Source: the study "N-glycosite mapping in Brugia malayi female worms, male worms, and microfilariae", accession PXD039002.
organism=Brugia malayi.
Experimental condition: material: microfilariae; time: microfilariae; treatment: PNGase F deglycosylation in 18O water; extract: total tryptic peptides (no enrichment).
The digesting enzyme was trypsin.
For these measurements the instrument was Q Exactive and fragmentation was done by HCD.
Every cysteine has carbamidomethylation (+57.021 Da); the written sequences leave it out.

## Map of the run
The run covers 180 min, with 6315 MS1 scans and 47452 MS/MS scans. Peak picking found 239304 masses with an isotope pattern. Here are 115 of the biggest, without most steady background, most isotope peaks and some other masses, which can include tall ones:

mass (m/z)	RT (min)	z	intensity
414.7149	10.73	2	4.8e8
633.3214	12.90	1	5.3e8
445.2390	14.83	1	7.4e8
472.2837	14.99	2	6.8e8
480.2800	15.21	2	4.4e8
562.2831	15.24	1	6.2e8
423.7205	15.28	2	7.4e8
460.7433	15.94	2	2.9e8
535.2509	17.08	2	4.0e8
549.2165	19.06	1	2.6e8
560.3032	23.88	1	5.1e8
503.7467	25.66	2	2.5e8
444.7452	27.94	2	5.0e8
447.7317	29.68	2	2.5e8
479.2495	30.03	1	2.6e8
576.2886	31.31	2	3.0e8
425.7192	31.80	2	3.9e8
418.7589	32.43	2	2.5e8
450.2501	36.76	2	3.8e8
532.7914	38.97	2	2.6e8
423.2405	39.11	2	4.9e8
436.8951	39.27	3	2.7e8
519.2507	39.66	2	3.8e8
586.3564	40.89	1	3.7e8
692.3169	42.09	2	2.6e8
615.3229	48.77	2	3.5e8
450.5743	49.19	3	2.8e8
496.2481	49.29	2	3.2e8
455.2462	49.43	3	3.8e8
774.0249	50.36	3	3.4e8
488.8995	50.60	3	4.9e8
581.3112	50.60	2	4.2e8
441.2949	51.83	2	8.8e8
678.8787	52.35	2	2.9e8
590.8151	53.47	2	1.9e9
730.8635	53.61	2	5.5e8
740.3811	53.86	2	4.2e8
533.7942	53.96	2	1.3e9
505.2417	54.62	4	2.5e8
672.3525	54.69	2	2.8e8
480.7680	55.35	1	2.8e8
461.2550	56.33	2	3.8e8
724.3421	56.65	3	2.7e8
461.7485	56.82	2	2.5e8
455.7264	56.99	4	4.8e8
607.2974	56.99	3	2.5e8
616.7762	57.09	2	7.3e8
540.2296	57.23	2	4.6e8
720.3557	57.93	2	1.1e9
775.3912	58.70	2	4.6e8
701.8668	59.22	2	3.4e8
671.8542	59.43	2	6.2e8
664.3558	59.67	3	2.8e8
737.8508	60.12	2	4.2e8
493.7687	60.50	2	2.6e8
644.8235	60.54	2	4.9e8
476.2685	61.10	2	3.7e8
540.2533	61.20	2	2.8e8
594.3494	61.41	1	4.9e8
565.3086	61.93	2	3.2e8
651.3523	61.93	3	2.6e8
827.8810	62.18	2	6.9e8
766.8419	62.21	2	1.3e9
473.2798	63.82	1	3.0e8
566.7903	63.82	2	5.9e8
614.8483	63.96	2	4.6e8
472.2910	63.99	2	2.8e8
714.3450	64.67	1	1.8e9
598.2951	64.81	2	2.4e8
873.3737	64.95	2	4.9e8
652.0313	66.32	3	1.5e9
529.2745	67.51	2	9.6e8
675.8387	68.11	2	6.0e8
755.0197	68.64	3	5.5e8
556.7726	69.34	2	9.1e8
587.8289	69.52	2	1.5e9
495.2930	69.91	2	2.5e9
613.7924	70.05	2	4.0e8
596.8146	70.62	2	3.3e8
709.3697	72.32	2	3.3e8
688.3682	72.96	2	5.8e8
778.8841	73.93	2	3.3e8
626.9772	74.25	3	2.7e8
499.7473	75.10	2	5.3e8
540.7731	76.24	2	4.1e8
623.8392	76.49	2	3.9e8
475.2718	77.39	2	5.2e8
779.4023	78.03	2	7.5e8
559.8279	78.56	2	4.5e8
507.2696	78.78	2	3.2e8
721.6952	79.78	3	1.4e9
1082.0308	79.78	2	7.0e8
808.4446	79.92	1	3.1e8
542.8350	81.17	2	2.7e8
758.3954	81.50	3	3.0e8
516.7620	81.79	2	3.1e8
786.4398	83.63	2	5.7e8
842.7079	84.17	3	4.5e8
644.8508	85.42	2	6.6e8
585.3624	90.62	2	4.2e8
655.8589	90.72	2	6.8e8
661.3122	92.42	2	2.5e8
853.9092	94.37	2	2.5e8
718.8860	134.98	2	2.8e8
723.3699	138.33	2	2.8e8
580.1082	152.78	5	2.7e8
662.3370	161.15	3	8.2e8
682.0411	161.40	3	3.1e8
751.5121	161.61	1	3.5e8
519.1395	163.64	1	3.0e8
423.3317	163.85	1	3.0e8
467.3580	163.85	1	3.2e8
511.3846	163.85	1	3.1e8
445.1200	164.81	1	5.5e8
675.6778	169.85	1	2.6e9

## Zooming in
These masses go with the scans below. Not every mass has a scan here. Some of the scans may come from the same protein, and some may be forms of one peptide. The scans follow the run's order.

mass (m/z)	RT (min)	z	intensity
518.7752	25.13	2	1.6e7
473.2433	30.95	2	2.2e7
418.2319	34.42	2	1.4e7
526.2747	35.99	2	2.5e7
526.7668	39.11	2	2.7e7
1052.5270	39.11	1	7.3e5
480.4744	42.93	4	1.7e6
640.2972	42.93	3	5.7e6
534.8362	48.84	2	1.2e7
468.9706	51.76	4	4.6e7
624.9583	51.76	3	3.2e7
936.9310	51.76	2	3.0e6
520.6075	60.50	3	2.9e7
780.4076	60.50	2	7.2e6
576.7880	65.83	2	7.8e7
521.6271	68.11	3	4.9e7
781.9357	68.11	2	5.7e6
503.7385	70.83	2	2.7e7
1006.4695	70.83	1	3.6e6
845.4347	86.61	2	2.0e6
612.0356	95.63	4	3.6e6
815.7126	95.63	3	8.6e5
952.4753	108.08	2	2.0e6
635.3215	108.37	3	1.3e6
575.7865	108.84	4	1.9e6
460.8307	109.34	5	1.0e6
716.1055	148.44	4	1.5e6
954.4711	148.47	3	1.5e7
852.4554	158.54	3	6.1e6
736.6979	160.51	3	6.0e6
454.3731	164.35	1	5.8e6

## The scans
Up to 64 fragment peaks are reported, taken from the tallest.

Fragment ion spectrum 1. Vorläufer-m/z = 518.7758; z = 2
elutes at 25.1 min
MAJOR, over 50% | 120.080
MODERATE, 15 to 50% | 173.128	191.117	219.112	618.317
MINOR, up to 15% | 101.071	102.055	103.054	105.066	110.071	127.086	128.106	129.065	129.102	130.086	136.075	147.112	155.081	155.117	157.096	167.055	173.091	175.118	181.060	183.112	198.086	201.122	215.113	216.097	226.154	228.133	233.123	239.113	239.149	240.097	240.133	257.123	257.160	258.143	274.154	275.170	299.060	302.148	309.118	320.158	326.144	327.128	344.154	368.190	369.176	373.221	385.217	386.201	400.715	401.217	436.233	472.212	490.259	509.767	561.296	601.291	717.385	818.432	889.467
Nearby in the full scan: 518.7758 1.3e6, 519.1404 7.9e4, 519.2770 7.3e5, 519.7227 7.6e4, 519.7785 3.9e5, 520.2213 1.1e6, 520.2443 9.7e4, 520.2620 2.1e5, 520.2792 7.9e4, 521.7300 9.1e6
Ions assigned: 147.11 = y1; 275.17 = y2; 490.26 = y4; 561.30 = y5; 618.32 = y6; 717.39 = y7; 818.43 = y8; 889.47 = y9; 219.11 = b2; 320.16 = b3; 129.10 = y1-H2O; 130.09 = y1-NH3; 257.16 = y2-H2O; 258.14 = y2-NH3; 385.22 = y3-H2O; 386.20 = y3-NH3; 601.29 = y6-NH3; 400.72 = y8-H2O^2+; 436.23 = y9-H2O^2+; 302.15 = b3-H2O; 401.22 = b4-H2O; 191.12 = a2; 509.77 = p-H2O^2+; 129.07 = int GA; 155.08 = int AT-H2O; 157.10 = int VG; 173.09 = int AT; 173.13 = int TV-CO; 183.11 = int TV-H2O; 198.09 = int SQ-H2O; 201.12 = int TV; 216.10 = int SQ; 228.13 = int VGA; 257.12 = int QQ; 326.14 = int SQQ-H2O; 344.15 = int SQQ; 101.07 = imm Q; 120.08 = imm F
Peptide: FATVGASQQK 99%
Source protein: Myosin heavy chain B (MHC B), putative (Bm3307, A0A4E9FJB5)

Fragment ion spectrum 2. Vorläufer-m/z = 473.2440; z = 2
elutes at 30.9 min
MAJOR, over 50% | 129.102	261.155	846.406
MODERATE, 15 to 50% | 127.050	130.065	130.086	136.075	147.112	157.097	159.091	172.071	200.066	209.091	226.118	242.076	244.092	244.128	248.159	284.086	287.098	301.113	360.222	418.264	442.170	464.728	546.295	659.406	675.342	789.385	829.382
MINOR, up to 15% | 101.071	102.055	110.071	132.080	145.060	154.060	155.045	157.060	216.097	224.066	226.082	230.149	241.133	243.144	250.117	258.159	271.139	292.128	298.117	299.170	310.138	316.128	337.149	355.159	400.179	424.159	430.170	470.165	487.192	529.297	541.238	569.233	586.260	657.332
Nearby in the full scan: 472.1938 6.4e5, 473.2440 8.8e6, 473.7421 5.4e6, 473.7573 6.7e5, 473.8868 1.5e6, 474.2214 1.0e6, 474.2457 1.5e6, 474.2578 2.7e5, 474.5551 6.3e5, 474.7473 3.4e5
Ions assigned: 147.11 = y1; 261.16 = y2; 360.22 = y3; 675.34 = y5; 789.39 = y6; 846.41 = y7; 157.10 = b2; 271.14 = b3; 400.18 = b4; 586.26 = b5; 130.09 = y1-NH3; 244.13 = y2-NH3; 657.33 = y5-H2O; 829.38 = y7-NH3; 569.23 = b5-NH3; 129.10 = a2; 243.14 = a3; 464.73 = p-NH3^2+; 172.07 = int GN; 216.10 = int NE-CO; 226.08 = int NE-H2O; 244.09 = int NE; 298.12 = int EW-H2O; 301.11 = int GNE; 316.13 = int EW; 430.17 = int NEW; 487.19 = int GNEW; 102.06 = imm E; 159.09 = imm W
Peptide: VGNEWVNK 99%
Source protein: Myosin heavy chain B (MHC B), putative (Bm3307, A0A4E9FJB5)

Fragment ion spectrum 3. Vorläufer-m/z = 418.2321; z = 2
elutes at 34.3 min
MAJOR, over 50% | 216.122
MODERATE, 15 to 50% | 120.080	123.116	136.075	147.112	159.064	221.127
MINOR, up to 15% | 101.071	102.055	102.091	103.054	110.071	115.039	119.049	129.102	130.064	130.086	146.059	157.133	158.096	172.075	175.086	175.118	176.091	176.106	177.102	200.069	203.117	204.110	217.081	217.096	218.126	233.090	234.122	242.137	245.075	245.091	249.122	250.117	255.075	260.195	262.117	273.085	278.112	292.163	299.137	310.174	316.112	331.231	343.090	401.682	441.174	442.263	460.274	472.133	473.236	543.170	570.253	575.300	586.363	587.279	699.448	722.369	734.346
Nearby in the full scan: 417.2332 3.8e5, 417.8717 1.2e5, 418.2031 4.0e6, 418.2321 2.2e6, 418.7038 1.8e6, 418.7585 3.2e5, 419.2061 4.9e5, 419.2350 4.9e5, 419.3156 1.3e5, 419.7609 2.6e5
Ions assigned: 147.11 = y1; 260.20 = y2; 331.23 = y3; 460.27 = y4; 575.30 = y5; 722.37 = y6; 129.10 = y1-H2O; 130.09 = y1-NH3; 442.26 = y4-H2O; 102.06 = imm E; 120.08 = imm F
Peptide: IFDEALK 50%; or LFDEAIK 50%
I/L variants: identical fragment masses.
Source protein: Bm1361 (Bm1361, A0A1I9GEB7)

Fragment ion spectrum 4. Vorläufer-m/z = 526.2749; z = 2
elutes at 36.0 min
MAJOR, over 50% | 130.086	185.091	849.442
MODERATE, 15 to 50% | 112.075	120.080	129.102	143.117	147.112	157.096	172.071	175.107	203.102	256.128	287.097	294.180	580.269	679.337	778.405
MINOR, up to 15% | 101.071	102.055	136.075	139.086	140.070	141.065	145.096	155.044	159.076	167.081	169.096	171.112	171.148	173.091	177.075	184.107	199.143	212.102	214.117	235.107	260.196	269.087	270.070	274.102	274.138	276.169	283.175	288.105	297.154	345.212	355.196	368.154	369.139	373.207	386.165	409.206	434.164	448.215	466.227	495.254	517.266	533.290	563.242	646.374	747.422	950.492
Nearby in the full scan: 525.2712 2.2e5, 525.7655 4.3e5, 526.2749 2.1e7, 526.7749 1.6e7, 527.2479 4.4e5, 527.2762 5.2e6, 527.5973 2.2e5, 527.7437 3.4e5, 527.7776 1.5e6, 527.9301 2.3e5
Ions assigned: 147.11 = y1; 294.18 = y2; 409.21 = y3; 466.23 = y4; 580.27 = y5; 679.34 = y6; 778.41 = y7; 849.44 = y8; 950.49 = y9; 203.10 = b2; 274.14 = b3; 373.21 = b4; 129.10 = y1-H2O; 130.09 = y1-NH3; 276.17 = y2-H2O; 448.22 = y4-H2O; 563.24 = y5-NH3; 185.09 = b2-H2O; 256.13 = b3-H2O; 355.20 = b4-H2O; 175.11 = a2; 345.21 = a4; 517.27 = p-H2O^2+; 143.12 = int AV-CO; 145.10 = int TA-CO; 171.11 = int AV; 171.15 = int VV-CO; 172.07 = int NG; 173.09 = int TA; 199.14 = int VV; 214.12 = int VN; 287.10 = int NGD; 386.17 = int VNGD; 434.16 = int NGDF; 120.08 = imm F
Peptide: TTAVVNGDFK 99%
Source protein: Peroxiredoxin 2 (tsa-2, Q17172)

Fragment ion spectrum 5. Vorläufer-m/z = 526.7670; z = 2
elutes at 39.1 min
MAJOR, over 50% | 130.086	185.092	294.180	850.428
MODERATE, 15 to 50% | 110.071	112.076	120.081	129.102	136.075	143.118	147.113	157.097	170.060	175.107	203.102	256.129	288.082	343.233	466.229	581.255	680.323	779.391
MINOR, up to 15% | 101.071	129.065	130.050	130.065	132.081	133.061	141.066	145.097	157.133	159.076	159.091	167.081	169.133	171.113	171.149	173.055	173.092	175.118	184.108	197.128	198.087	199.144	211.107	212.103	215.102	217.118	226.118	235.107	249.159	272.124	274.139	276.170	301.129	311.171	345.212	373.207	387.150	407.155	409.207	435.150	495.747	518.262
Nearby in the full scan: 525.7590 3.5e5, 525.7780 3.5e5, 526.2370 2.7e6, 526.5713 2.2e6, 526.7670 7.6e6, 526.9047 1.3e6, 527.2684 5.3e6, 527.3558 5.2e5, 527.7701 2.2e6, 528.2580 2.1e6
Against scan 4, the neutral mass is about 0.98 Da heavier. Shared peaks include that scan's b2, b3, b4, y1, y2, y3 and y4. Moved by the same mass: scan 4's y5 to 581.26, y6 to 680.32, y7 to 779.39, y8 to 850.43.
Ions assigned: 147.11 = y1; 294.18 = y2; 409.21 = y3; 466.23 = y4; 581.26 = y5; 680.32 = y6; 779.39 = y7; 850.43 = y8; 203.10 = b2; 274.14 = b3; 373.21 = b4; 129.10 = y1-H2O; 130.09 = y1-NH3; 276.17 = y2-H2O; 185.09 = b2-H2O; 256.13 = b3-H2O; 175.11 = a2; 345.21 = a4; 143.12 = int AV-CO; 145.10 = int TA-CO; 171.11 = int AV; 171.15 = int VV-CO; 173.06 = int N(+0.98)G; 173.09 = int TA; 199.14 = int VV; 215.10 = int VN(+0.98); 272.12 = int VN(+0.98)G; 288.08 = int N(+0.98)GD; 387.15 = int VN(+0.98)GD; 435.15 = int N(+0.98)GDF; 120.08 = imm F
Peptide: TTAVVN(+0.98)GDFK 99%
Source protein: Peroxiredoxin 2 (tsa-2, Q17172)

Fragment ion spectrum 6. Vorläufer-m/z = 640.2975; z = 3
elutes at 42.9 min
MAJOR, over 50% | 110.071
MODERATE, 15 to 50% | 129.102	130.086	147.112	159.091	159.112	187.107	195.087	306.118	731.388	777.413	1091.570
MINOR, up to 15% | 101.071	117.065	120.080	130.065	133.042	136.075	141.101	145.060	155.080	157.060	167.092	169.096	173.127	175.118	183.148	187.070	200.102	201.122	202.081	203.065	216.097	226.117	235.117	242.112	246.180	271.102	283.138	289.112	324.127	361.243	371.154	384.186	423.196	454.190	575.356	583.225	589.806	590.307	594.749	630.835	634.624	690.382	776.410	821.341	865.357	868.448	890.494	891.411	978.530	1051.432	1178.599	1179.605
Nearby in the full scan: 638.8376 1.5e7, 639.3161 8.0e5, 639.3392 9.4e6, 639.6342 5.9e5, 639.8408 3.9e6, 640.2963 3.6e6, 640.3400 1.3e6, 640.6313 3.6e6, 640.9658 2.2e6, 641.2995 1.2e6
Ions assigned: 147.11 = y1; 361.24 = y3; 731.39 = y7; 868.45 = y8; 891.41 = y16^2+; 195.09 = b2; 324.13 = b3; 423.20 = b4; 583.23 = b5; 865.36 = b8; 1051.43 = b9; 594.75 = b10^2+; 129.10 = y1-H2O; 130.09 = y1-NH3; 306.12 = b3-H2O; 821.34 = b15-H2O^2+; 167.09 = a2; 634.62 = p-NH3^3+; 117.07 = int GS-CO; 141.10 = int PA-CO; 145.06 = int GS; 155.08 = int PG; 169.10 = int PA; 187.07 = int GE; 235.12 = int HP; 242.11 = int PGS; 283.14 = int PAN; 371.15 = int PGSE; 110.07 = imm H; 133.04 = imm C(cam); 159.09 = imm W
Peptide: HGEVCPANWHPGSETIK 99%
Source protein: Peroxiredoxin 2 (tsa-2, Q17172)

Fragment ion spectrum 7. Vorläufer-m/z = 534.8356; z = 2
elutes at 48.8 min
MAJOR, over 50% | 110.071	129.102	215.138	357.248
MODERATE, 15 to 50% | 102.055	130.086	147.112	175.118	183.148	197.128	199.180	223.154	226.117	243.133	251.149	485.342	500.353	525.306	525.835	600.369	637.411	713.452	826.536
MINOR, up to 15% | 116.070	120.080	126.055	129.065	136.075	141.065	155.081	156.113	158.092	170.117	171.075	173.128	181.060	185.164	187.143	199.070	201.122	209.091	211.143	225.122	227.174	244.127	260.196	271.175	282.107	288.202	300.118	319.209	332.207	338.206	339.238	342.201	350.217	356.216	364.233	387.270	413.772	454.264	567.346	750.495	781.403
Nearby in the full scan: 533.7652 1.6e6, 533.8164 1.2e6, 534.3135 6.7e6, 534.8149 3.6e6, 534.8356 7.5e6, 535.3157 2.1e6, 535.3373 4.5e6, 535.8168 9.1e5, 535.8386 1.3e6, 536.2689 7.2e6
Ions assigned: 147.11 = y1; 260.20 = y2; 357.25 = y3; 485.34 = y4; 600.37 = y5; 713.45 = y6; 826.54 = y7; 413.77 = y7^2+; 243.13 = b2; 356.22 = b3; 129.10 = y1-H2O; 130.09 = y1-NH3; 339.24 = y3-H2O; 225.12 = b2-H2O; 338.21 = b3-H2O; 102.06 = a1; 215.14 = a2; 525.84 = p-H2O^2+; 183.15 = int PL-CO; 199.18 = int LL-CO; 211.14 = int PL; 227.17 = int LL; 244.13 = int DK; 342.20 = int LLD; 454.26 = int LDKP
Peptide: ELLLDKPLK 99%
Source protein: Myosin heavy chain B (MHC B), putative (Bm3307, A0A4E9FJB5)

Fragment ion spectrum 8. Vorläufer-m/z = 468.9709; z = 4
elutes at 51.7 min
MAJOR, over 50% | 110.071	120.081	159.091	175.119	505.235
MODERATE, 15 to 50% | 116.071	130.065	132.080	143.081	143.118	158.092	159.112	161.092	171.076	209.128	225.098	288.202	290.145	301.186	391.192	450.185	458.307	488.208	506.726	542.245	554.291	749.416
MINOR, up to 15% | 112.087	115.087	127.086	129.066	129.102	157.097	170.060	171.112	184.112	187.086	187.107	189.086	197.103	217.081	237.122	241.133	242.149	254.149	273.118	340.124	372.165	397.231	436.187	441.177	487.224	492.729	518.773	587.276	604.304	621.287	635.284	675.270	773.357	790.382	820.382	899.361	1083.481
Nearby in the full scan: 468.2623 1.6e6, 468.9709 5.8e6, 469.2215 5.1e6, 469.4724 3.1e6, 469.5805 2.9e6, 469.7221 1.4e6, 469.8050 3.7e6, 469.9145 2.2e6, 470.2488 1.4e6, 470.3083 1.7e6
Ions assigned: 175.12 = y1; 290.15 = y2; 391.19 = y3; 505.24 = y4; 604.30 = y5; 790.38 = y6; 189.09 = b2; 675.27 = b6; 899.36 = b8; 450.19 = b8^2+; 506.73 = b9^2+; 1083.48 = b10; 542.25 = b10^2+; 635.28 = b11^2+; 158.09 = y1-NH3; 273.12 = y2-NH3; 487.22 = y4-H2O; 488.21 = y4-NH3; 587.28 = y5-NH3; 773.36 = y6-NH3; 171.08 = b2-H2O; 441.18 = b8-H2O^2+; 161.09 = a2; 197.10 = int SH-CO; 217.08 = int TD; 225.10 = int SH; 340.12 = int DSH; 372.17 = int SHF; 110.07 = imm H; 112.09 = imm R-NH3; 120.08 = imm F; 159.09 = imm W
Peptide: STDSHFSHLAWVNTDR 99%
Source protein: Peroxiredoxin 2 (tsa-2, Q17172)

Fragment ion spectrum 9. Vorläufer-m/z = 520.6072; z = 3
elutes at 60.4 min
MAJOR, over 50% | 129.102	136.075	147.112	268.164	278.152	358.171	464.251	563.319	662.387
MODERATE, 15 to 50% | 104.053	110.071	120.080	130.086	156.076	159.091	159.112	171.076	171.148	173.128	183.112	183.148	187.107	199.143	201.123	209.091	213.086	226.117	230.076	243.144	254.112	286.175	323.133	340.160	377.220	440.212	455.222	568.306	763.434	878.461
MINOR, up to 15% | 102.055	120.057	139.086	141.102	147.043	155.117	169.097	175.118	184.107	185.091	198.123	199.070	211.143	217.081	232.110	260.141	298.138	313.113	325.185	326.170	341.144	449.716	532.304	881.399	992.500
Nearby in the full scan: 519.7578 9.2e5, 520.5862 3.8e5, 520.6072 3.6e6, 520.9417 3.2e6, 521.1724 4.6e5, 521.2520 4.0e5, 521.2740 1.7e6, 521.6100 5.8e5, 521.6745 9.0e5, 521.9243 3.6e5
Ions assigned: 147.11 = y1; 278.15 = y2; 377.22 = y3; 464.25 = y4; 563.32 = y5; 662.39 = y6; 763.43 = y7; 878.46 = y8; 992.50 = y9; 243.14 = b2; 358.17 = b3; 455.22 = b4; 568.31 = b5; 449.72 = b8^2+; 129.10 = y1-H2O; 130.09 = y1-NH3; 260.14 = y2-H2O; 226.12 = b2-NH3; 340.16 = b3-H2O; 341.14 = b3-NH3; 171.08 = b3-NH3^2+; 881.40 = b8-NH3; 159.11 = int VS-CO; 169.10 = int VS-H2O; 171.15 = int VV-CO; 173.13 = int TV-CO; 183.11 = int TV-H2O; 183.15 = int PL-CO; 185.09 = int DP-CO; 187.11 = int VS; 199.07 = int DT-H2O; 199.14 = int VV; 201.12 = int TV; 211.14 = int PL; 213.09 = int DP; 217.08 = int DT; 230.08 = int ND; 268.16 = int VVS-H2O; 286.18 = int VVS; 325.19 = int PLN; 326.17 = int DPL; 440.21 = int DPLN; 104.05 = imm M
Peptide: NKDPLNDTVVSVMK 99%
Source protein: Myosin heavy chain B (MHC B), putative (Bm3307, A0A4E9FJB5)

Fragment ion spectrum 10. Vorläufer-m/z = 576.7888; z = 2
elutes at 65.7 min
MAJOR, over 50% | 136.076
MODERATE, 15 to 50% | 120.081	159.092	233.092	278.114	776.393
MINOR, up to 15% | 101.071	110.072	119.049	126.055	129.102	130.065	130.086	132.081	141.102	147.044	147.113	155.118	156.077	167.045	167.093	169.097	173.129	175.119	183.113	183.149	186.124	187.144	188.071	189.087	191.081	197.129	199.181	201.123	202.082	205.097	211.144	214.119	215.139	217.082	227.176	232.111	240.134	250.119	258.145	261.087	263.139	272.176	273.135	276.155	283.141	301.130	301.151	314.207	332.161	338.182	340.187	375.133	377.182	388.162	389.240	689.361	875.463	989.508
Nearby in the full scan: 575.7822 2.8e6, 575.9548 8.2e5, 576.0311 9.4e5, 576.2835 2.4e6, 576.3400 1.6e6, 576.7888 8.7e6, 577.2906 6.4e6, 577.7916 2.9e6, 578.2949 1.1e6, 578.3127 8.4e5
Ions assigned: 147.11 = y1; 276.16 = y2; 389.24 = y3; 689.36 = y5; 776.39 = y6; 875.46 = y7; 989.51 = y8; 278.11 = b2; 377.18 = b3; 129.10 = y1-H2O; 130.09 = y1-NH3; 258.15 = y2-H2O; 261.09 = b2-NH3; 250.12 = a2; 186.12 = int NV-CO; 202.08 = int SN; 214.12 = int NV; 273.14 = int NW-CO; 283.14 = int NVS-H2O; 301.13 = int NW; 301.15 = int NVS; 388.16 = int SNW; 136.08 = imm Y; 159.09 = imm W
Peptide: YNVSNWLEK 99%
Source protein: Myosin heavy chain B (MHC B), putative (Bm3307, A0A4E9FJB5)

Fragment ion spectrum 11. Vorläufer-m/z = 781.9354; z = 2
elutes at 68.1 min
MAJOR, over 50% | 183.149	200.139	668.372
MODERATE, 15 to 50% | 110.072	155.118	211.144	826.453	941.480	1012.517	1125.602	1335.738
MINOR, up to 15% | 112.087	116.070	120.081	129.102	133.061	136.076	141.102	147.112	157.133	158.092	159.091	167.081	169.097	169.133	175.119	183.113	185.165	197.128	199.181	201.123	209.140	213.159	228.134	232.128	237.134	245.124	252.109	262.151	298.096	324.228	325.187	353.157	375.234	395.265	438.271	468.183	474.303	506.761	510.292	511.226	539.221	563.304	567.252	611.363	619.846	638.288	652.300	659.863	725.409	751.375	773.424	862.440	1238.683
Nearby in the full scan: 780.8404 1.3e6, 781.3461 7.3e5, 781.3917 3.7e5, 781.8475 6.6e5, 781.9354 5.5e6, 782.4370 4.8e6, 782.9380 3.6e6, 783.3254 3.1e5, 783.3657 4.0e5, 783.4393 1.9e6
Ions assigned: 175.12 = y1; 262.15 = y2; 375.23 = y3; 474.30 = y4; 611.36 = y5; 725.41 = y6; 826.45 = y7; 941.48 = y8; 1012.52 = y9; 506.76 = y9^2+; 1125.60 = y10; 563.30 = y10^2+; 1238.68 = y11; 619.85 = y11^2+; 1335.74 = y12; 668.37 = y12^2+; 228.13 = b2; 325.19 = b3; 438.27 = b4; 158.09 = y1-NH3; 245.12 = y2-NH3; 659.86 = y12-NH3^2+; 200.14 = a2; 773.42 = p-NH3^2+; 183.11 = int IS-H2O; 183.15 = int IP-CO; 185.17 = int VI-CO; 201.12 = int IS; 209.14 = int HV-CO; 211.14 = int IP; 213.16 = int VI; 237.13 = int HV; 252.11 = int NH; 324.23 = int IPI; 353.16 = int TNH; 395.27 = int PILA; 468.18 = int DTNH; 510.29 = int PILAD; 110.07 = imm H; 112.09 = imm R-NH3
Peptide: NIPILADTNHVISR 99%
Source protein: a variant or close relative of Peroxiredoxin 2 (tsa-2, Q17172)

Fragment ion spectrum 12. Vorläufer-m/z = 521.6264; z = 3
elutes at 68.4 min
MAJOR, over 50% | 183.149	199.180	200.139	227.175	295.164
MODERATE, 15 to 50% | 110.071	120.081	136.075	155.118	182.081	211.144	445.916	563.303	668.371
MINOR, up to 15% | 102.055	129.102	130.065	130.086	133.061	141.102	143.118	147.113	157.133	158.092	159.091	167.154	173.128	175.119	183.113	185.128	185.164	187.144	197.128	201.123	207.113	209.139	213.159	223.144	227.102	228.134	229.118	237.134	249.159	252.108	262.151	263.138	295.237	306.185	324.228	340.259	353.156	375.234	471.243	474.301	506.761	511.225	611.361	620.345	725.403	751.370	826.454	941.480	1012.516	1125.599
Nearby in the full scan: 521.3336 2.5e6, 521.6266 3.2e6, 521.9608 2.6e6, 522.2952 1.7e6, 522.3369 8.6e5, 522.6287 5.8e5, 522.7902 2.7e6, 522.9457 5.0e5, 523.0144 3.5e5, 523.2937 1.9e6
The same neutral mass as scan 11, at another charge and at about the same time. The peaks in common include scan 11's y6, y7, y8, y9, y9^2+, y10, y10^2+ and y12^2+.
Ions assigned: 175.12 = y1; 262.15 = y2; 375.23 = y3; 474.30 = y4; 611.36 = y5; 306.19 = y5^2+; 725.40 = y6; 826.45 = y7; 941.48 = y8; 471.24 = y8^2+; 1012.52 = y9; 506.76 = y9^2+; 1125.60 = y10; 563.30 = y10^2+; 668.37 = y12^2+; 445.92 = y12^3+; 228.13 = b2; 158.09 = y1-NH3; 200.14 = a2; 324.23 = int IPI; 353.16 = int TNH; 110.07 = imm H
Peptide: NIPILADTNHVISR 99%
Source protein: a variant or close relative of Peroxiredoxin 2 (tsa-2, Q17172)

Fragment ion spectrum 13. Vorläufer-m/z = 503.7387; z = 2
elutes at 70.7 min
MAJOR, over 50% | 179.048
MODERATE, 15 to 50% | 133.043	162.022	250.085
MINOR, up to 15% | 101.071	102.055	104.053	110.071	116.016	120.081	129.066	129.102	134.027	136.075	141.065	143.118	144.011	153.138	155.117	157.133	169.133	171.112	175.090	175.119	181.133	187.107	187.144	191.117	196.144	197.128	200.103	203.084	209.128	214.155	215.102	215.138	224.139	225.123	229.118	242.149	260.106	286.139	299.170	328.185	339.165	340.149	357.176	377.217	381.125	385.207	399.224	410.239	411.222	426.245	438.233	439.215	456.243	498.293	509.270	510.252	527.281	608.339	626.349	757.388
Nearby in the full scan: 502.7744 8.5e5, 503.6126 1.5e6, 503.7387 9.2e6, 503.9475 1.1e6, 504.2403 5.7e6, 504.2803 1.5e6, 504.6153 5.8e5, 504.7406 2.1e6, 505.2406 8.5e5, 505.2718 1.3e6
Ions assigned: 179.05 = y1; 250.09 = y2; 381.13 = y3; 242.15 = b2; 357.18 = b3; 456.24 = b4; 527.28 = b5; 626.35 = b6; 757.39 = b7; 224.14 = b2-H2O; 225.12 = b2-NH3; 339.17 = b3-H2O; 340.15 = b3-NH3; 438.23 = b4-H2O; 439.22 = b4-NH3; 509.27 = b5-H2O; 510.25 = b5-NH3; 608.34 = b6-H2O; 101.07 = a1; 214.16 = a2; 143.12 = int VA-CO; 171.11 = int VA; 175.09 = int MA-CO; 187.11 = int DV-CO; 203.08 = int MA; 215.10 = int DV; 229.12 = int LD; 286.14 = int DVA; 328.19 = int LDV; 385.21 = int DVAV; 399.22 = int LDVA; 104.05 = imm M; 133.04 = imm C(cam)
Peptide: QLDVAVMAC 99%
Source protein: Peroxiredoxin 2 (tsa-2, Q17172)

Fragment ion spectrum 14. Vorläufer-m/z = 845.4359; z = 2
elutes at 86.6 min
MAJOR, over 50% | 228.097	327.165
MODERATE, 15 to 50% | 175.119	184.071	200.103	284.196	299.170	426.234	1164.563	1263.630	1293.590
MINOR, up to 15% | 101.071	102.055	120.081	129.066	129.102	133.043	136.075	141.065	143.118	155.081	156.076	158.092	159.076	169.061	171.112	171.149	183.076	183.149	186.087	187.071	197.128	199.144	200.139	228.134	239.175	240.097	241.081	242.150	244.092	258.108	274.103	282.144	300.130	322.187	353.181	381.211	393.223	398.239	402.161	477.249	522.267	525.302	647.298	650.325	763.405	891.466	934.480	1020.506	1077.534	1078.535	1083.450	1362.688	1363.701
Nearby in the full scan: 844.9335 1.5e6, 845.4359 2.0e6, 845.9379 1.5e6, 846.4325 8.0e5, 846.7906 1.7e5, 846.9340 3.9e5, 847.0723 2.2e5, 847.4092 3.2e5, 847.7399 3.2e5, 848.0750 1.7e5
Ions assigned: 477.25 = y5; 934.48 = y9; 186.09 = b2; 300.13 = b3; 129.10 = y1-H2O; 200.14 = y2-H2O; 169.06 = b2-NH3; 158.09 = a2; 101.07 = imm Q
Peptide: GQNIDQVTWAVGAMAK at M+1 40%; or GILLPLCESGTCTLR 30%
Different peptides fit this precursor.
Source protein: Myosin heavy chain B (MHC B), putative (Bm3307, A0A4E9FJB5), if the peptide is right

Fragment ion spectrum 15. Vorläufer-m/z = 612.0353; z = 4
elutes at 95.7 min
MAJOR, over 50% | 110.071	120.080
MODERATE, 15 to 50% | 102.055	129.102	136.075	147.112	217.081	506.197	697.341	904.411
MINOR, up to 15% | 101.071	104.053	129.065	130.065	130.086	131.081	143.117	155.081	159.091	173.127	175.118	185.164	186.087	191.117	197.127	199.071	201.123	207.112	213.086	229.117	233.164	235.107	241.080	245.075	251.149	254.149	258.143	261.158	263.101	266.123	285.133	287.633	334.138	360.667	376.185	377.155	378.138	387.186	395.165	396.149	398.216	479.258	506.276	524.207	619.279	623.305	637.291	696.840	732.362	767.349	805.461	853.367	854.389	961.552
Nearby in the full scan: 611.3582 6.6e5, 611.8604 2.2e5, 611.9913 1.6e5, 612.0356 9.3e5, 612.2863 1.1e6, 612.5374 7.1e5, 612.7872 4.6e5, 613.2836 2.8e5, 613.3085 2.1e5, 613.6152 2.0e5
Ions assigned: 147.11 = y1; 767.35 = y6; 904.41 = y7; 623.31 = y10^2+; 696.84 = y11^2+; 732.36 = y12^2+; 854.39 = y14^2+; 396.15 = b3; 524.21 = b4; 637.29 = b5; 853.37 = b7; 129.10 = y1-H2O; 130.09 = y1-NH3; 258.14 = y2-H2O; 387.19 = y3-H2O; 241.08 = b2-H2O; 378.14 = b3-H2O; 506.20 = b4-H2O; 619.28 = b5-H2O; 360.67 = b6-H2O^2+; 102.06 = a1; 199.07 = int TD-H2O; 201.12 = int DI-CO; 207.11 = int FS-CO; 217.08 = int TD; 229.12 = int DI; 235.11 = int FS; 245.08 = int DE; 251.15 = int LH; 263.10 = int FD; 266.12 = int HQ; 285.13 = int HF; 334.14 = int AFD; 376.19 = int FDI; 377.16 = int EHQ-H2O; 395.17 = int EHQ; 398.22 = int LHF; 479.26 = int DILH; 101.07 = imm Q; 110.07 = imm H; 120.08 = imm F; 697.34 = y11^2+ isotope
Peptide: EEHQLTDEAFDILHFSQEEK 99%
Source protein: Myosin heavy chain B (MHC B), putative (Bm3307, A0A4E9FJB5)

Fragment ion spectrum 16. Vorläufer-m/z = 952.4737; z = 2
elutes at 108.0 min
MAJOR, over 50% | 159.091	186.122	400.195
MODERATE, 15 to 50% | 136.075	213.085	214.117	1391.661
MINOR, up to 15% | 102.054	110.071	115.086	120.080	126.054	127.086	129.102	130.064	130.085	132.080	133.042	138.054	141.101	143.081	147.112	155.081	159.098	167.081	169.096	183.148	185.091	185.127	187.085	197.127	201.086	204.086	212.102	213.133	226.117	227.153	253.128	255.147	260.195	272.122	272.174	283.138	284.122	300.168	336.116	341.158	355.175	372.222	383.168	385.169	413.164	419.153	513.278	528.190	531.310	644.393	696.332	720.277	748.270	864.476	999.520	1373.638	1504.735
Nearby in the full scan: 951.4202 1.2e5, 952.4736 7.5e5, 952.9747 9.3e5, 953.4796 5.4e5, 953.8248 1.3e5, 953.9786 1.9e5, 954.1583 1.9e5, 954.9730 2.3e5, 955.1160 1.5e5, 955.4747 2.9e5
Ions assigned: 147.11 = y1; 260.20 = y2; 531.31 = y5; 644.39 = y6; 864.48 = y8; 1391.66 = y13; 696.33 = y13^2+; 1504.74 = y14; 214.12 = b2; 400.20 = b3; 513.28 = b4; 1373.64 = b12; 129.10 = y1-H2O; 130.09 = y1-NH3; 383.17 = b3-NH3; 186.12 = a2; 115.09 = int AA-CO; 143.08 = int AA; 185.09 = int PD-CO; 185.13 = int IA; 201.09 = int AE; 213.09 = int PD; 272.12 = int AAE; 272.17 = int WI-CO; 284.12 = int PDA; 300.17 = int WI; 336.12 = int DGY; 413.16 = int PDAE; 528.19 = int PDAED; 102.05 = imm E; 136.08 = imm Y; 159.09 = imm W
Peptide: NVWIPDAEDGYIAAEIK 99%
Source protein: Myosin heavy chain B (MHC B), putative (Bm3307, A0A4E9FJB5)

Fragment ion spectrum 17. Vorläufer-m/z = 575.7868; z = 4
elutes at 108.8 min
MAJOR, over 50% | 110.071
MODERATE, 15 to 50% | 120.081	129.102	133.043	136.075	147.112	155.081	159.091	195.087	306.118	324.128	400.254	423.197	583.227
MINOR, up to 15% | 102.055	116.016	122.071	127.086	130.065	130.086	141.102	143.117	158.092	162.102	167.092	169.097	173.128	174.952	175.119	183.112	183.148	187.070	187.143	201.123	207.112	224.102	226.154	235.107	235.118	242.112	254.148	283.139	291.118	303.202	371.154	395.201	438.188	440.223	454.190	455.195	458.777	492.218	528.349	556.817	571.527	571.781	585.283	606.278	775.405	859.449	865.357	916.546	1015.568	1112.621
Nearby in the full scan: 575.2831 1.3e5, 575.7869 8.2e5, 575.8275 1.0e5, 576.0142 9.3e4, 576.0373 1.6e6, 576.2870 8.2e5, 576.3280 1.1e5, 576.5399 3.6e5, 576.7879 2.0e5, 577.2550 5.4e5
Against scan 6, this peptide measures about 381.25 Da heavier. Shared peaks include that scan's b2, b3, b4, b5, b8 and y1. Moved by the same mass: scan 6's y7 to 1112.62 (y11 here).
Ions assigned: 147.11 = y1; 303.20 = y3; 400.25 = y4; 528.35 = y5; 1015.57 = y10; 1112.62 = y11; 556.82 = y11^2+; 775.41 = y14^2+; 859.45 = y16^2+; 195.09 = b2; 324.13 = b3; 423.20 = b4; 583.23 = b5; 865.36 = b8; 129.10 = y1-H2O; 130.09 = y1-NH3; 306.12 = b3-H2O; 167.09 = a2; 395.20 = a4; 571.53 = p-NH3^4+; 127.09 = int PG-CO; 141.10 = int PA-CO; 155.08 = int PG; 169.10 = int PA; 187.07 = int GE; 224.10 = int PGS-H2O; 226.15 = int KP; 235.12 = int HP; 242.11 = int PGS; 254.15 = int PGV; 283.14 = int PAN; 371.15 = int PGSE; 438.19 = int NWH; 585.28 = int PGSETI; 606.28 = int PANWH; 102.06 = imm E; 110.07 = imm H; 133.04 = imm C(cam); 159.09 = imm W; 571.78 = p-NH3^4+ isotope
Peptide: HGEVCPANWHPGSETIKPGVK 99%
Source protein: Peroxiredoxin 2 (tsa-2, Q17172)

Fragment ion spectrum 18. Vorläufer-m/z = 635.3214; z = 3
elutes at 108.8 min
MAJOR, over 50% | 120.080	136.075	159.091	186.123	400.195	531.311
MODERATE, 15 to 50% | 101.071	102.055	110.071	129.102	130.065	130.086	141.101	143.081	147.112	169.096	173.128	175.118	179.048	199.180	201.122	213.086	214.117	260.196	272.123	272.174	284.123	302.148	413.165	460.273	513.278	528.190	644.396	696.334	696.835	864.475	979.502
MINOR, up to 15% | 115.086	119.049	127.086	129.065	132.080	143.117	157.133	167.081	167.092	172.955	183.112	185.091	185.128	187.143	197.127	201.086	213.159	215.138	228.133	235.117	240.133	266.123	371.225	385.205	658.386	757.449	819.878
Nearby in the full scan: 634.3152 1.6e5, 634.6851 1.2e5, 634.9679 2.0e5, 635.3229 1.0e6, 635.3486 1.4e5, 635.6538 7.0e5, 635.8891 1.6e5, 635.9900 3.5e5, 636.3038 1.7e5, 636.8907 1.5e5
Same neutral mass as scan 16, in a different charge state. The peaks in common include that scan's b3, b4, y1, y2, y5, y6, y8 and y13^2+.
Ions assigned: 147.11 = y1; 260.20 = y2; 460.27 = y4; 531.31 = y5; 644.40 = y6; 864.48 = y8; 979.50 = y9; 696.33 = y13^2+; 214.12 = b2; 400.20 = b3; 513.28 = b4; 129.10 = y1-H2O; 130.09 = y1-NH3; 371.23 = y3-H2O; 186.12 = a2; 115.09 = int AA-CO; 143.08 = int AA; 157.13 = int IA-CO; 185.09 = int PD-CO; 185.13 = int IA; 201.09 = int AE; 213.09 = int PD; 272.12 = int AAE; 284.12 = int PDA; 385.21 = int IAAE; 413.17 = int PDAE; 528.19 = int PDAED; 102.06 = imm E; 136.08 = imm Y; 159.09 = imm W; 696.84 = y13^2+ isotope
Peptide: NVWIPDAEDGYIAAEIK 99%
Source protein: Myosin heavy chain B (MHC B), putative (Bm3307, A0A4E9FJB5)

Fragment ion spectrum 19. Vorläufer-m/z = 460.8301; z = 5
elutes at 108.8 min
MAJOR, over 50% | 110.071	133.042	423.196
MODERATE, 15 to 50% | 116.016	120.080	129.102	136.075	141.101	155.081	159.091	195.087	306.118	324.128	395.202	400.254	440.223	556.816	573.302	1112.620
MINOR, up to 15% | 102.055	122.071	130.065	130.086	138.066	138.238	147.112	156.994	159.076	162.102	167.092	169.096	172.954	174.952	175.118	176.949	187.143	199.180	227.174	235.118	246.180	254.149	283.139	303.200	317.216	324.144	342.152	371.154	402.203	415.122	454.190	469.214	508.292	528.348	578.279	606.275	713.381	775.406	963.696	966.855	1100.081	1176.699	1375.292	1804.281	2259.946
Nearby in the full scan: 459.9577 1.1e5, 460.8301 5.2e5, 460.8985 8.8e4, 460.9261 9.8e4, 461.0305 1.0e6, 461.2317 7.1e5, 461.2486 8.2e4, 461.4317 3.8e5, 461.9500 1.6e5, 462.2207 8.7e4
Same neutral mass as scan 17, at another charge and at about the same time. The peaks in common include scan 17's b4, y1, y3, y4, y5, y11, y11^2+ and y14^2+.
Ions assigned: 147.11 = y1; 246.18 = y2; 303.20 = y3; 400.25 = y4; 528.35 = y5; 508.29 = y10^2+; 1112.62 = y11; 556.82 = y11^2+; 775.41 = y14^2+; 573.30 = y16^3+; 195.09 = b2; 324.13 = b3; 423.20 = b4; 129.10 = y1-H2O; 130.09 = y1-NH3; 306.12 = b3-H2O; 167.09 = a2; 395.20 = a4; 141.10 = int PA-CO; 155.08 = int PG; 169.10 = int PA; 235.12 = int HP; 254.15 = int PGV; 283.14 = int PAN; 324.14 = int WH; 371.15 = int PGSE; 469.21 = int PANW; 606.28 = int PANWH; 102.06 = imm E; 110.07 = imm H; 133.04 = imm C(cam); 159.09 = imm W
Peptide: HGEVCPANWHPGSETIKPGVK 99%
Source protein: Peroxiredoxin 2 (tsa-2, Q17172)

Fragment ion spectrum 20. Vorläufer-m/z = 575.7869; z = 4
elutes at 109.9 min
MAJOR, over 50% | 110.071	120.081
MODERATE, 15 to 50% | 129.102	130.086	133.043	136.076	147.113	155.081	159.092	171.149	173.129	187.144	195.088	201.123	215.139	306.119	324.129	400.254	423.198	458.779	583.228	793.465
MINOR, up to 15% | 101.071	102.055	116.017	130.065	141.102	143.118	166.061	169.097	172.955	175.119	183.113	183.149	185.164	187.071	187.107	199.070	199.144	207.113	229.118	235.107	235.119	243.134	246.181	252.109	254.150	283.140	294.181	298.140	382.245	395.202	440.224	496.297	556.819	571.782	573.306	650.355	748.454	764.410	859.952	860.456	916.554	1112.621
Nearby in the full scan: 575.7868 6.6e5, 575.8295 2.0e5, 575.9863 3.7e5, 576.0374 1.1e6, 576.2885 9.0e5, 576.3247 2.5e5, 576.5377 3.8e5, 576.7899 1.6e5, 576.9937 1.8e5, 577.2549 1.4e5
The same precursor as scan 17. Shared peaks include scan 17's b2, b3, b4, b5, y1, y4, y11 and y11^2+.
Ions assigned: 147.11 = y1; 246.18 = y2; 400.25 = y4; 1112.62 = y11; 556.82 = y11^2+; 573.31 = y16^3+; 195.09 = b2; 324.13 = b3; 423.20 = b4; 583.23 = b5; 129.10 = y1-H2O; 130.09 = y1-NH3; 382.25 = y4-H2O; 306.12 = b3-H2O; 395.20 = a4; 254.15 = int PGV; 283.14 = int PAN; 102.06 = imm E; 110.07 = imm H; 133.04 = imm C(cam); 159.09 = imm W
Peptide: HGEVCPANWHPGSETIKPGVK 90%
Source protein: Peroxiredoxin 2 (tsa-2, Q17172)

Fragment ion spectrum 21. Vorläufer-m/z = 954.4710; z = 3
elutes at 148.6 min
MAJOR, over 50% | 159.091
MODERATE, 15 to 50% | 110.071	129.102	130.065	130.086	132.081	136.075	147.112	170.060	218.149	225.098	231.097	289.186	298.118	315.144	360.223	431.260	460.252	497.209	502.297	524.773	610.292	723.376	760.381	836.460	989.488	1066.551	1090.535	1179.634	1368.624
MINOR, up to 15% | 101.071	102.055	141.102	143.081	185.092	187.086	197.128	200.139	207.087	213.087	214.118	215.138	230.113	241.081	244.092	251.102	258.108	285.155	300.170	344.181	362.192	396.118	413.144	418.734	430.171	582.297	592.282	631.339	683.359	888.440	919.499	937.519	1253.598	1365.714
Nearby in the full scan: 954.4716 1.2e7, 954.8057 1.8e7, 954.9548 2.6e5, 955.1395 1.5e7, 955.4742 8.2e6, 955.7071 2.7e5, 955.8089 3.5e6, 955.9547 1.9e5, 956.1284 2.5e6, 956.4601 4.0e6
Ions assigned: 147.11 = y1; 218.15 = y2; 289.19 = y3; 360.22 = y4; 431.26 = y5; 502.30 = y6; 631.34 = y7; 760.38 = y8; 888.44 = y9; 989.49 = y10; 1090.54 = y11; 1253.60 = y12; 1368.62 = y13; 225.10 = b2; 497.21 = b5; 610.29 = b6; 723.38 = b7; 362.19 = b7^2+; 836.46 = b8; 418.73 = b8^2+; 1066.55 = b10; 1179.63 = b11; 1365.71 = b12; 683.36 = b12^2+; 129.10 = y1-H2O; 130.09 = y1-NH3; 200.14 = y2-H2O; 207.09 = b2-H2O; 592.28 = b6-H2O; 919.50 = b9-H2O; 460.25 = b9-H2O^2+; 524.77 = b10-H2O^2+; 582.30 = a6; 143.08 = int AA; 197.13 = int LT-H2O; 213.09 = int TE-H2O; 214.12 = int AAA; 215.14 = int LT; 230.11 = int TQ; 231.10 = int TE; 244.09 = int QD; 258.11 = int QE; 285.16 = int GNL; 300.17 = int IW; 315.14 = int WQ; 344.18 = int LTE; 430.17 = int WQD; 101.07 = imm Q; 102.06 = imm E; 110.07 = imm H; 136.08 = imm Y; 159.09 = imm W
Peptide: HSTGNLLLTEIWQDYTTQEEAAAAAK 99%
Source protein: Myosin heavy chain B (MHC B), putative (Bm3307, A0A4E9FJB5)

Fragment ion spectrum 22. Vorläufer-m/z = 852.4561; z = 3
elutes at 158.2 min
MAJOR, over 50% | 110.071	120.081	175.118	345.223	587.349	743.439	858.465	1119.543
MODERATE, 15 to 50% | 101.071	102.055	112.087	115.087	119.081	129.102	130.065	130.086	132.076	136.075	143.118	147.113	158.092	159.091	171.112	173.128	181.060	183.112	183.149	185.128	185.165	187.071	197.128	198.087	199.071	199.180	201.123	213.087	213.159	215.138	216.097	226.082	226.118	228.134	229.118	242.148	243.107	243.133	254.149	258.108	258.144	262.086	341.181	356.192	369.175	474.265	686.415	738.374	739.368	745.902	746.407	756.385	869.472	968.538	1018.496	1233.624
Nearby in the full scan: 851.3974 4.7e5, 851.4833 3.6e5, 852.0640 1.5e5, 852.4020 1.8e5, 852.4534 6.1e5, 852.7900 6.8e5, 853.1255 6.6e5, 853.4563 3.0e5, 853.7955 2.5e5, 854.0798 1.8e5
Ions assigned: 175.12 = y1; 345.22 = y3; 474.27 = y4; 587.35 = y5; 686.42 = y6; 743.44 = y7; 858.47 = y8; 1018.50 = y9; 1119.54 = y10; 216.10 = b2; 756.39 = b8; 869.47 = b9; 968.54 = b10; 158.09 = y1-NH3; 198.09 = b2-H2O; 199.07 = b2-NH3; 369.18 = b4-NH3; 738.37 = b8-H2O; 101.07 = a1; 143.12 = int GL-CO; 171.11 = int GL; 185.13 = int AL; 185.17 = int LV-CO; 187.07 = int DA; 197.13 = int LT-H2O; 201.12 = int LD-CO; 213.16 = int LV; 215.14 = int LT; 228.13 = int LN; 229.12 = int LD; 242.15 = int QL; 243.11 = int NQ; 243.13 = int LE; 258.11 = int DAA; 258.14 = int SGL; 262.09 = int TC; 356.19 = int LNQ; 102.06 = imm E; 112.09 = imm R-NH3
Peptide: QSGLLDAALVLNQLTCN(+0.98)GVLEGIR 99%
Source protein: Myosin heavy chain B (MHC B), putative (Bm3307, A0A4E9FJB5)

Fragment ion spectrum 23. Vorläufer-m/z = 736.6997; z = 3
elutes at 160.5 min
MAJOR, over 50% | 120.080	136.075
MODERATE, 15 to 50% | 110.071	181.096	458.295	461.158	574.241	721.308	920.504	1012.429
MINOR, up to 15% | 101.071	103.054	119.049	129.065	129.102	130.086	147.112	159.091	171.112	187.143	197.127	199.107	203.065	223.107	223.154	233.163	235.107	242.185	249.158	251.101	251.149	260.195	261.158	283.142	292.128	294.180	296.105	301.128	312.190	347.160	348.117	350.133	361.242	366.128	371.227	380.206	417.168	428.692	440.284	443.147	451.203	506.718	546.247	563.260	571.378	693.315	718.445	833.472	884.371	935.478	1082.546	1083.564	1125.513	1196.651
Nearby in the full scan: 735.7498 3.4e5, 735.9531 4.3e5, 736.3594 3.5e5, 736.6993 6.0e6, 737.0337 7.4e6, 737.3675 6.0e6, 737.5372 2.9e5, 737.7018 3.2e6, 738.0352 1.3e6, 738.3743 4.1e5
Ions assigned: 147.11 = y1; 260.20 = y2; 361.24 = y3; 458.30 = y4; 571.38 = y5; 718.45 = y6; 833.47 = y7; 920.50 = y8; 1083.56 = y9; 1196.65 = y10; 461.16 = b3; 574.24 = b4; 721.31 = b5; 884.37 = b6; 1012.43 = b7; 506.72 = b7^2+; 1125.51 = b8; 563.26 = b8^2+; 129.10 = y1-H2O; 130.09 = y1-NH3; 242.19 = y2-H2O; 440.28 = y4-H2O; 443.15 = b3-H2O; 296.11 = a2; 546.25 = a4; 693.32 = a5; 171.11 = int PT-CO; 181.10 = int PT-H2O; 199.11 = int PT; 203.07 = int SD; 223.11 = int YS-CO; 223.15 = int HI-CO; 233.16 = int IF-CO; 251.10 = int YS; 251.15 = int HI; 261.16 = int IF; 292.13 = int YQ; 294.18 = int IPT-H2O; 301.13 = int YH; 312.19 = int IPT; 348.12 = int YSD-H2O; 350.13 = int SDF; 366.13 = int YSD; 101.07 = imm Q; 110.07 = imm H; 120.08 = imm F; 136.08 = imm Y
Peptide: CYHIFYQLYSDFIPTLK 99%
Source protein: Myosin heavy chain B (MHC B), putative (Bm3307, A0A4E9FJB5)

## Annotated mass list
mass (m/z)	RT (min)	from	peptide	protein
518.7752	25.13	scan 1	FATVGASQQK	Myosin heavy chain B (MHC B), putative (A0A4E9FJB5)
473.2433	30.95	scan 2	VGNEWVNK	Myosin heavy chain B (MHC B), putative (A0A4E9FJB5)
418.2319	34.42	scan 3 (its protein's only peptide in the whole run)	IFDEALK (I or L uncertain)	Bm1361 (A0A1I9GEB7) (rests on one peptide)
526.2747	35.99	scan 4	TTAVVNGDFK	tsa-2
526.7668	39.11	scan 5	TTAVVN(+0.98)GDFK	tsa-2
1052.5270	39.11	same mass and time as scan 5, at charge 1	TTAVVN(+0.98)GDFK	tsa-2
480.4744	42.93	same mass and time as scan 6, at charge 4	HGEVCPANWHPGSETIK	tsa-2
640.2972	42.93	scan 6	HGEVCPANWHPGSETIK	tsa-2
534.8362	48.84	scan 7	ELLLDKPLK	Myosin heavy chain B (MHC B), putative (A0A4E9FJB5)
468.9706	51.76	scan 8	STDSHFSHLAWVNTDR	tsa-2
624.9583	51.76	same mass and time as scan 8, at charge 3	STDSHFSHLAWVNTDR	tsa-2
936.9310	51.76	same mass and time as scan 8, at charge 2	STDSHFSHLAWVNTDR	tsa-2
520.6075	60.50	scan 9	NKDPLNDTVVSVMK	Myosin heavy chain B (MHC B), putative (A0A4E9FJB5)
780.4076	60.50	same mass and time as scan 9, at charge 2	NKDPLNDTVVSVMK	Myosin heavy chain B (MHC B), putative (A0A4E9FJB5)
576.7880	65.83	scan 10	YNVSNWLEK	Myosin heavy chain B (MHC B), putative (A0A4E9FJB5)
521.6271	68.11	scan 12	NIPILADTNHVISR	a variant or close relative of tsa-2
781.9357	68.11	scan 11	NIPILADTNHVISR	a variant or close relative of tsa-2
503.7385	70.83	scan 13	QLDVAVMAC	tsa-2
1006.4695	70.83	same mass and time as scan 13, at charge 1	QLDVAVMAC	tsa-2
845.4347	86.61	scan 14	GQNIDQVTWAVGAMAK at M+1 (only a guess)	Myosin heavy chain B (MHC B), putative (A0A4E9FJB5), if the peptide is right
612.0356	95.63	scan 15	EEHQLTDEAFDILHFSQEEK	Myosin heavy chain B (MHC B), putative (A0A4E9FJB5)
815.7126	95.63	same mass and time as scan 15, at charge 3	EEHQLTDEAFDILHFSQEEK	Myosin heavy chain B (MHC B), putative (A0A4E9FJB5)
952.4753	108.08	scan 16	NVWIPDAEDGYIAAEIK	Myosin heavy chain B (MHC B), putative (A0A4E9FJB5)
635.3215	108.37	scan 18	NVWIPDAEDGYIAAEIK	Myosin heavy chain B (MHC B), putative (A0A4E9FJB5)
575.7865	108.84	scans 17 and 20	HGEVCPANWHPGSETIKPGVK	tsa-2
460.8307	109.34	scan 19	HGEVCPANWHPGSETIKPGVK	tsa-2
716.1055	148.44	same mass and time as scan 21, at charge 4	HSTGNLLLTEIWQDYTTQEEAAAAAK	Myosin heavy chain B (MHC B), putative (A0A4E9FJB5)
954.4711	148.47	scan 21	HSTGNLLLTEIWQDYTTQEEAAAAAK	Myosin heavy chain B (MHC B), putative (A0A4E9FJB5)
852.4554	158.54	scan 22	QSGLLDAALVLNQLTCN(+0.98)GVLEGIR	Myosin heavy chain B (MHC B), putative (A0A4E9FJB5)
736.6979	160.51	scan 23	CYHIFYQLYSDFIPTLK	Myosin heavy chain B (MHC B), putative (A0A4E9FJB5)
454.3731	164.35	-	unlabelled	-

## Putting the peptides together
- Scans 1, 2, 7, 9, 10, 15, 16, 18, 21, 22 and 23: 10 peptides of Myosin heavy chain B (MHC B), putative (Bm3307, A0A4E9FJB5). These scans cover residues 32-48, 191-200, 285-301, 303-311, 330-349, 409-416, 593-641 and 692-715 of its 1970 residues. Scan 14 may belong here too.
- Scans 4, 5, 6, 8, 11, 12, 13, 17, 19 and 20: 6 peptides of Peroxiredoxin 2 (tsa-2, Q17172) or of its close relatives.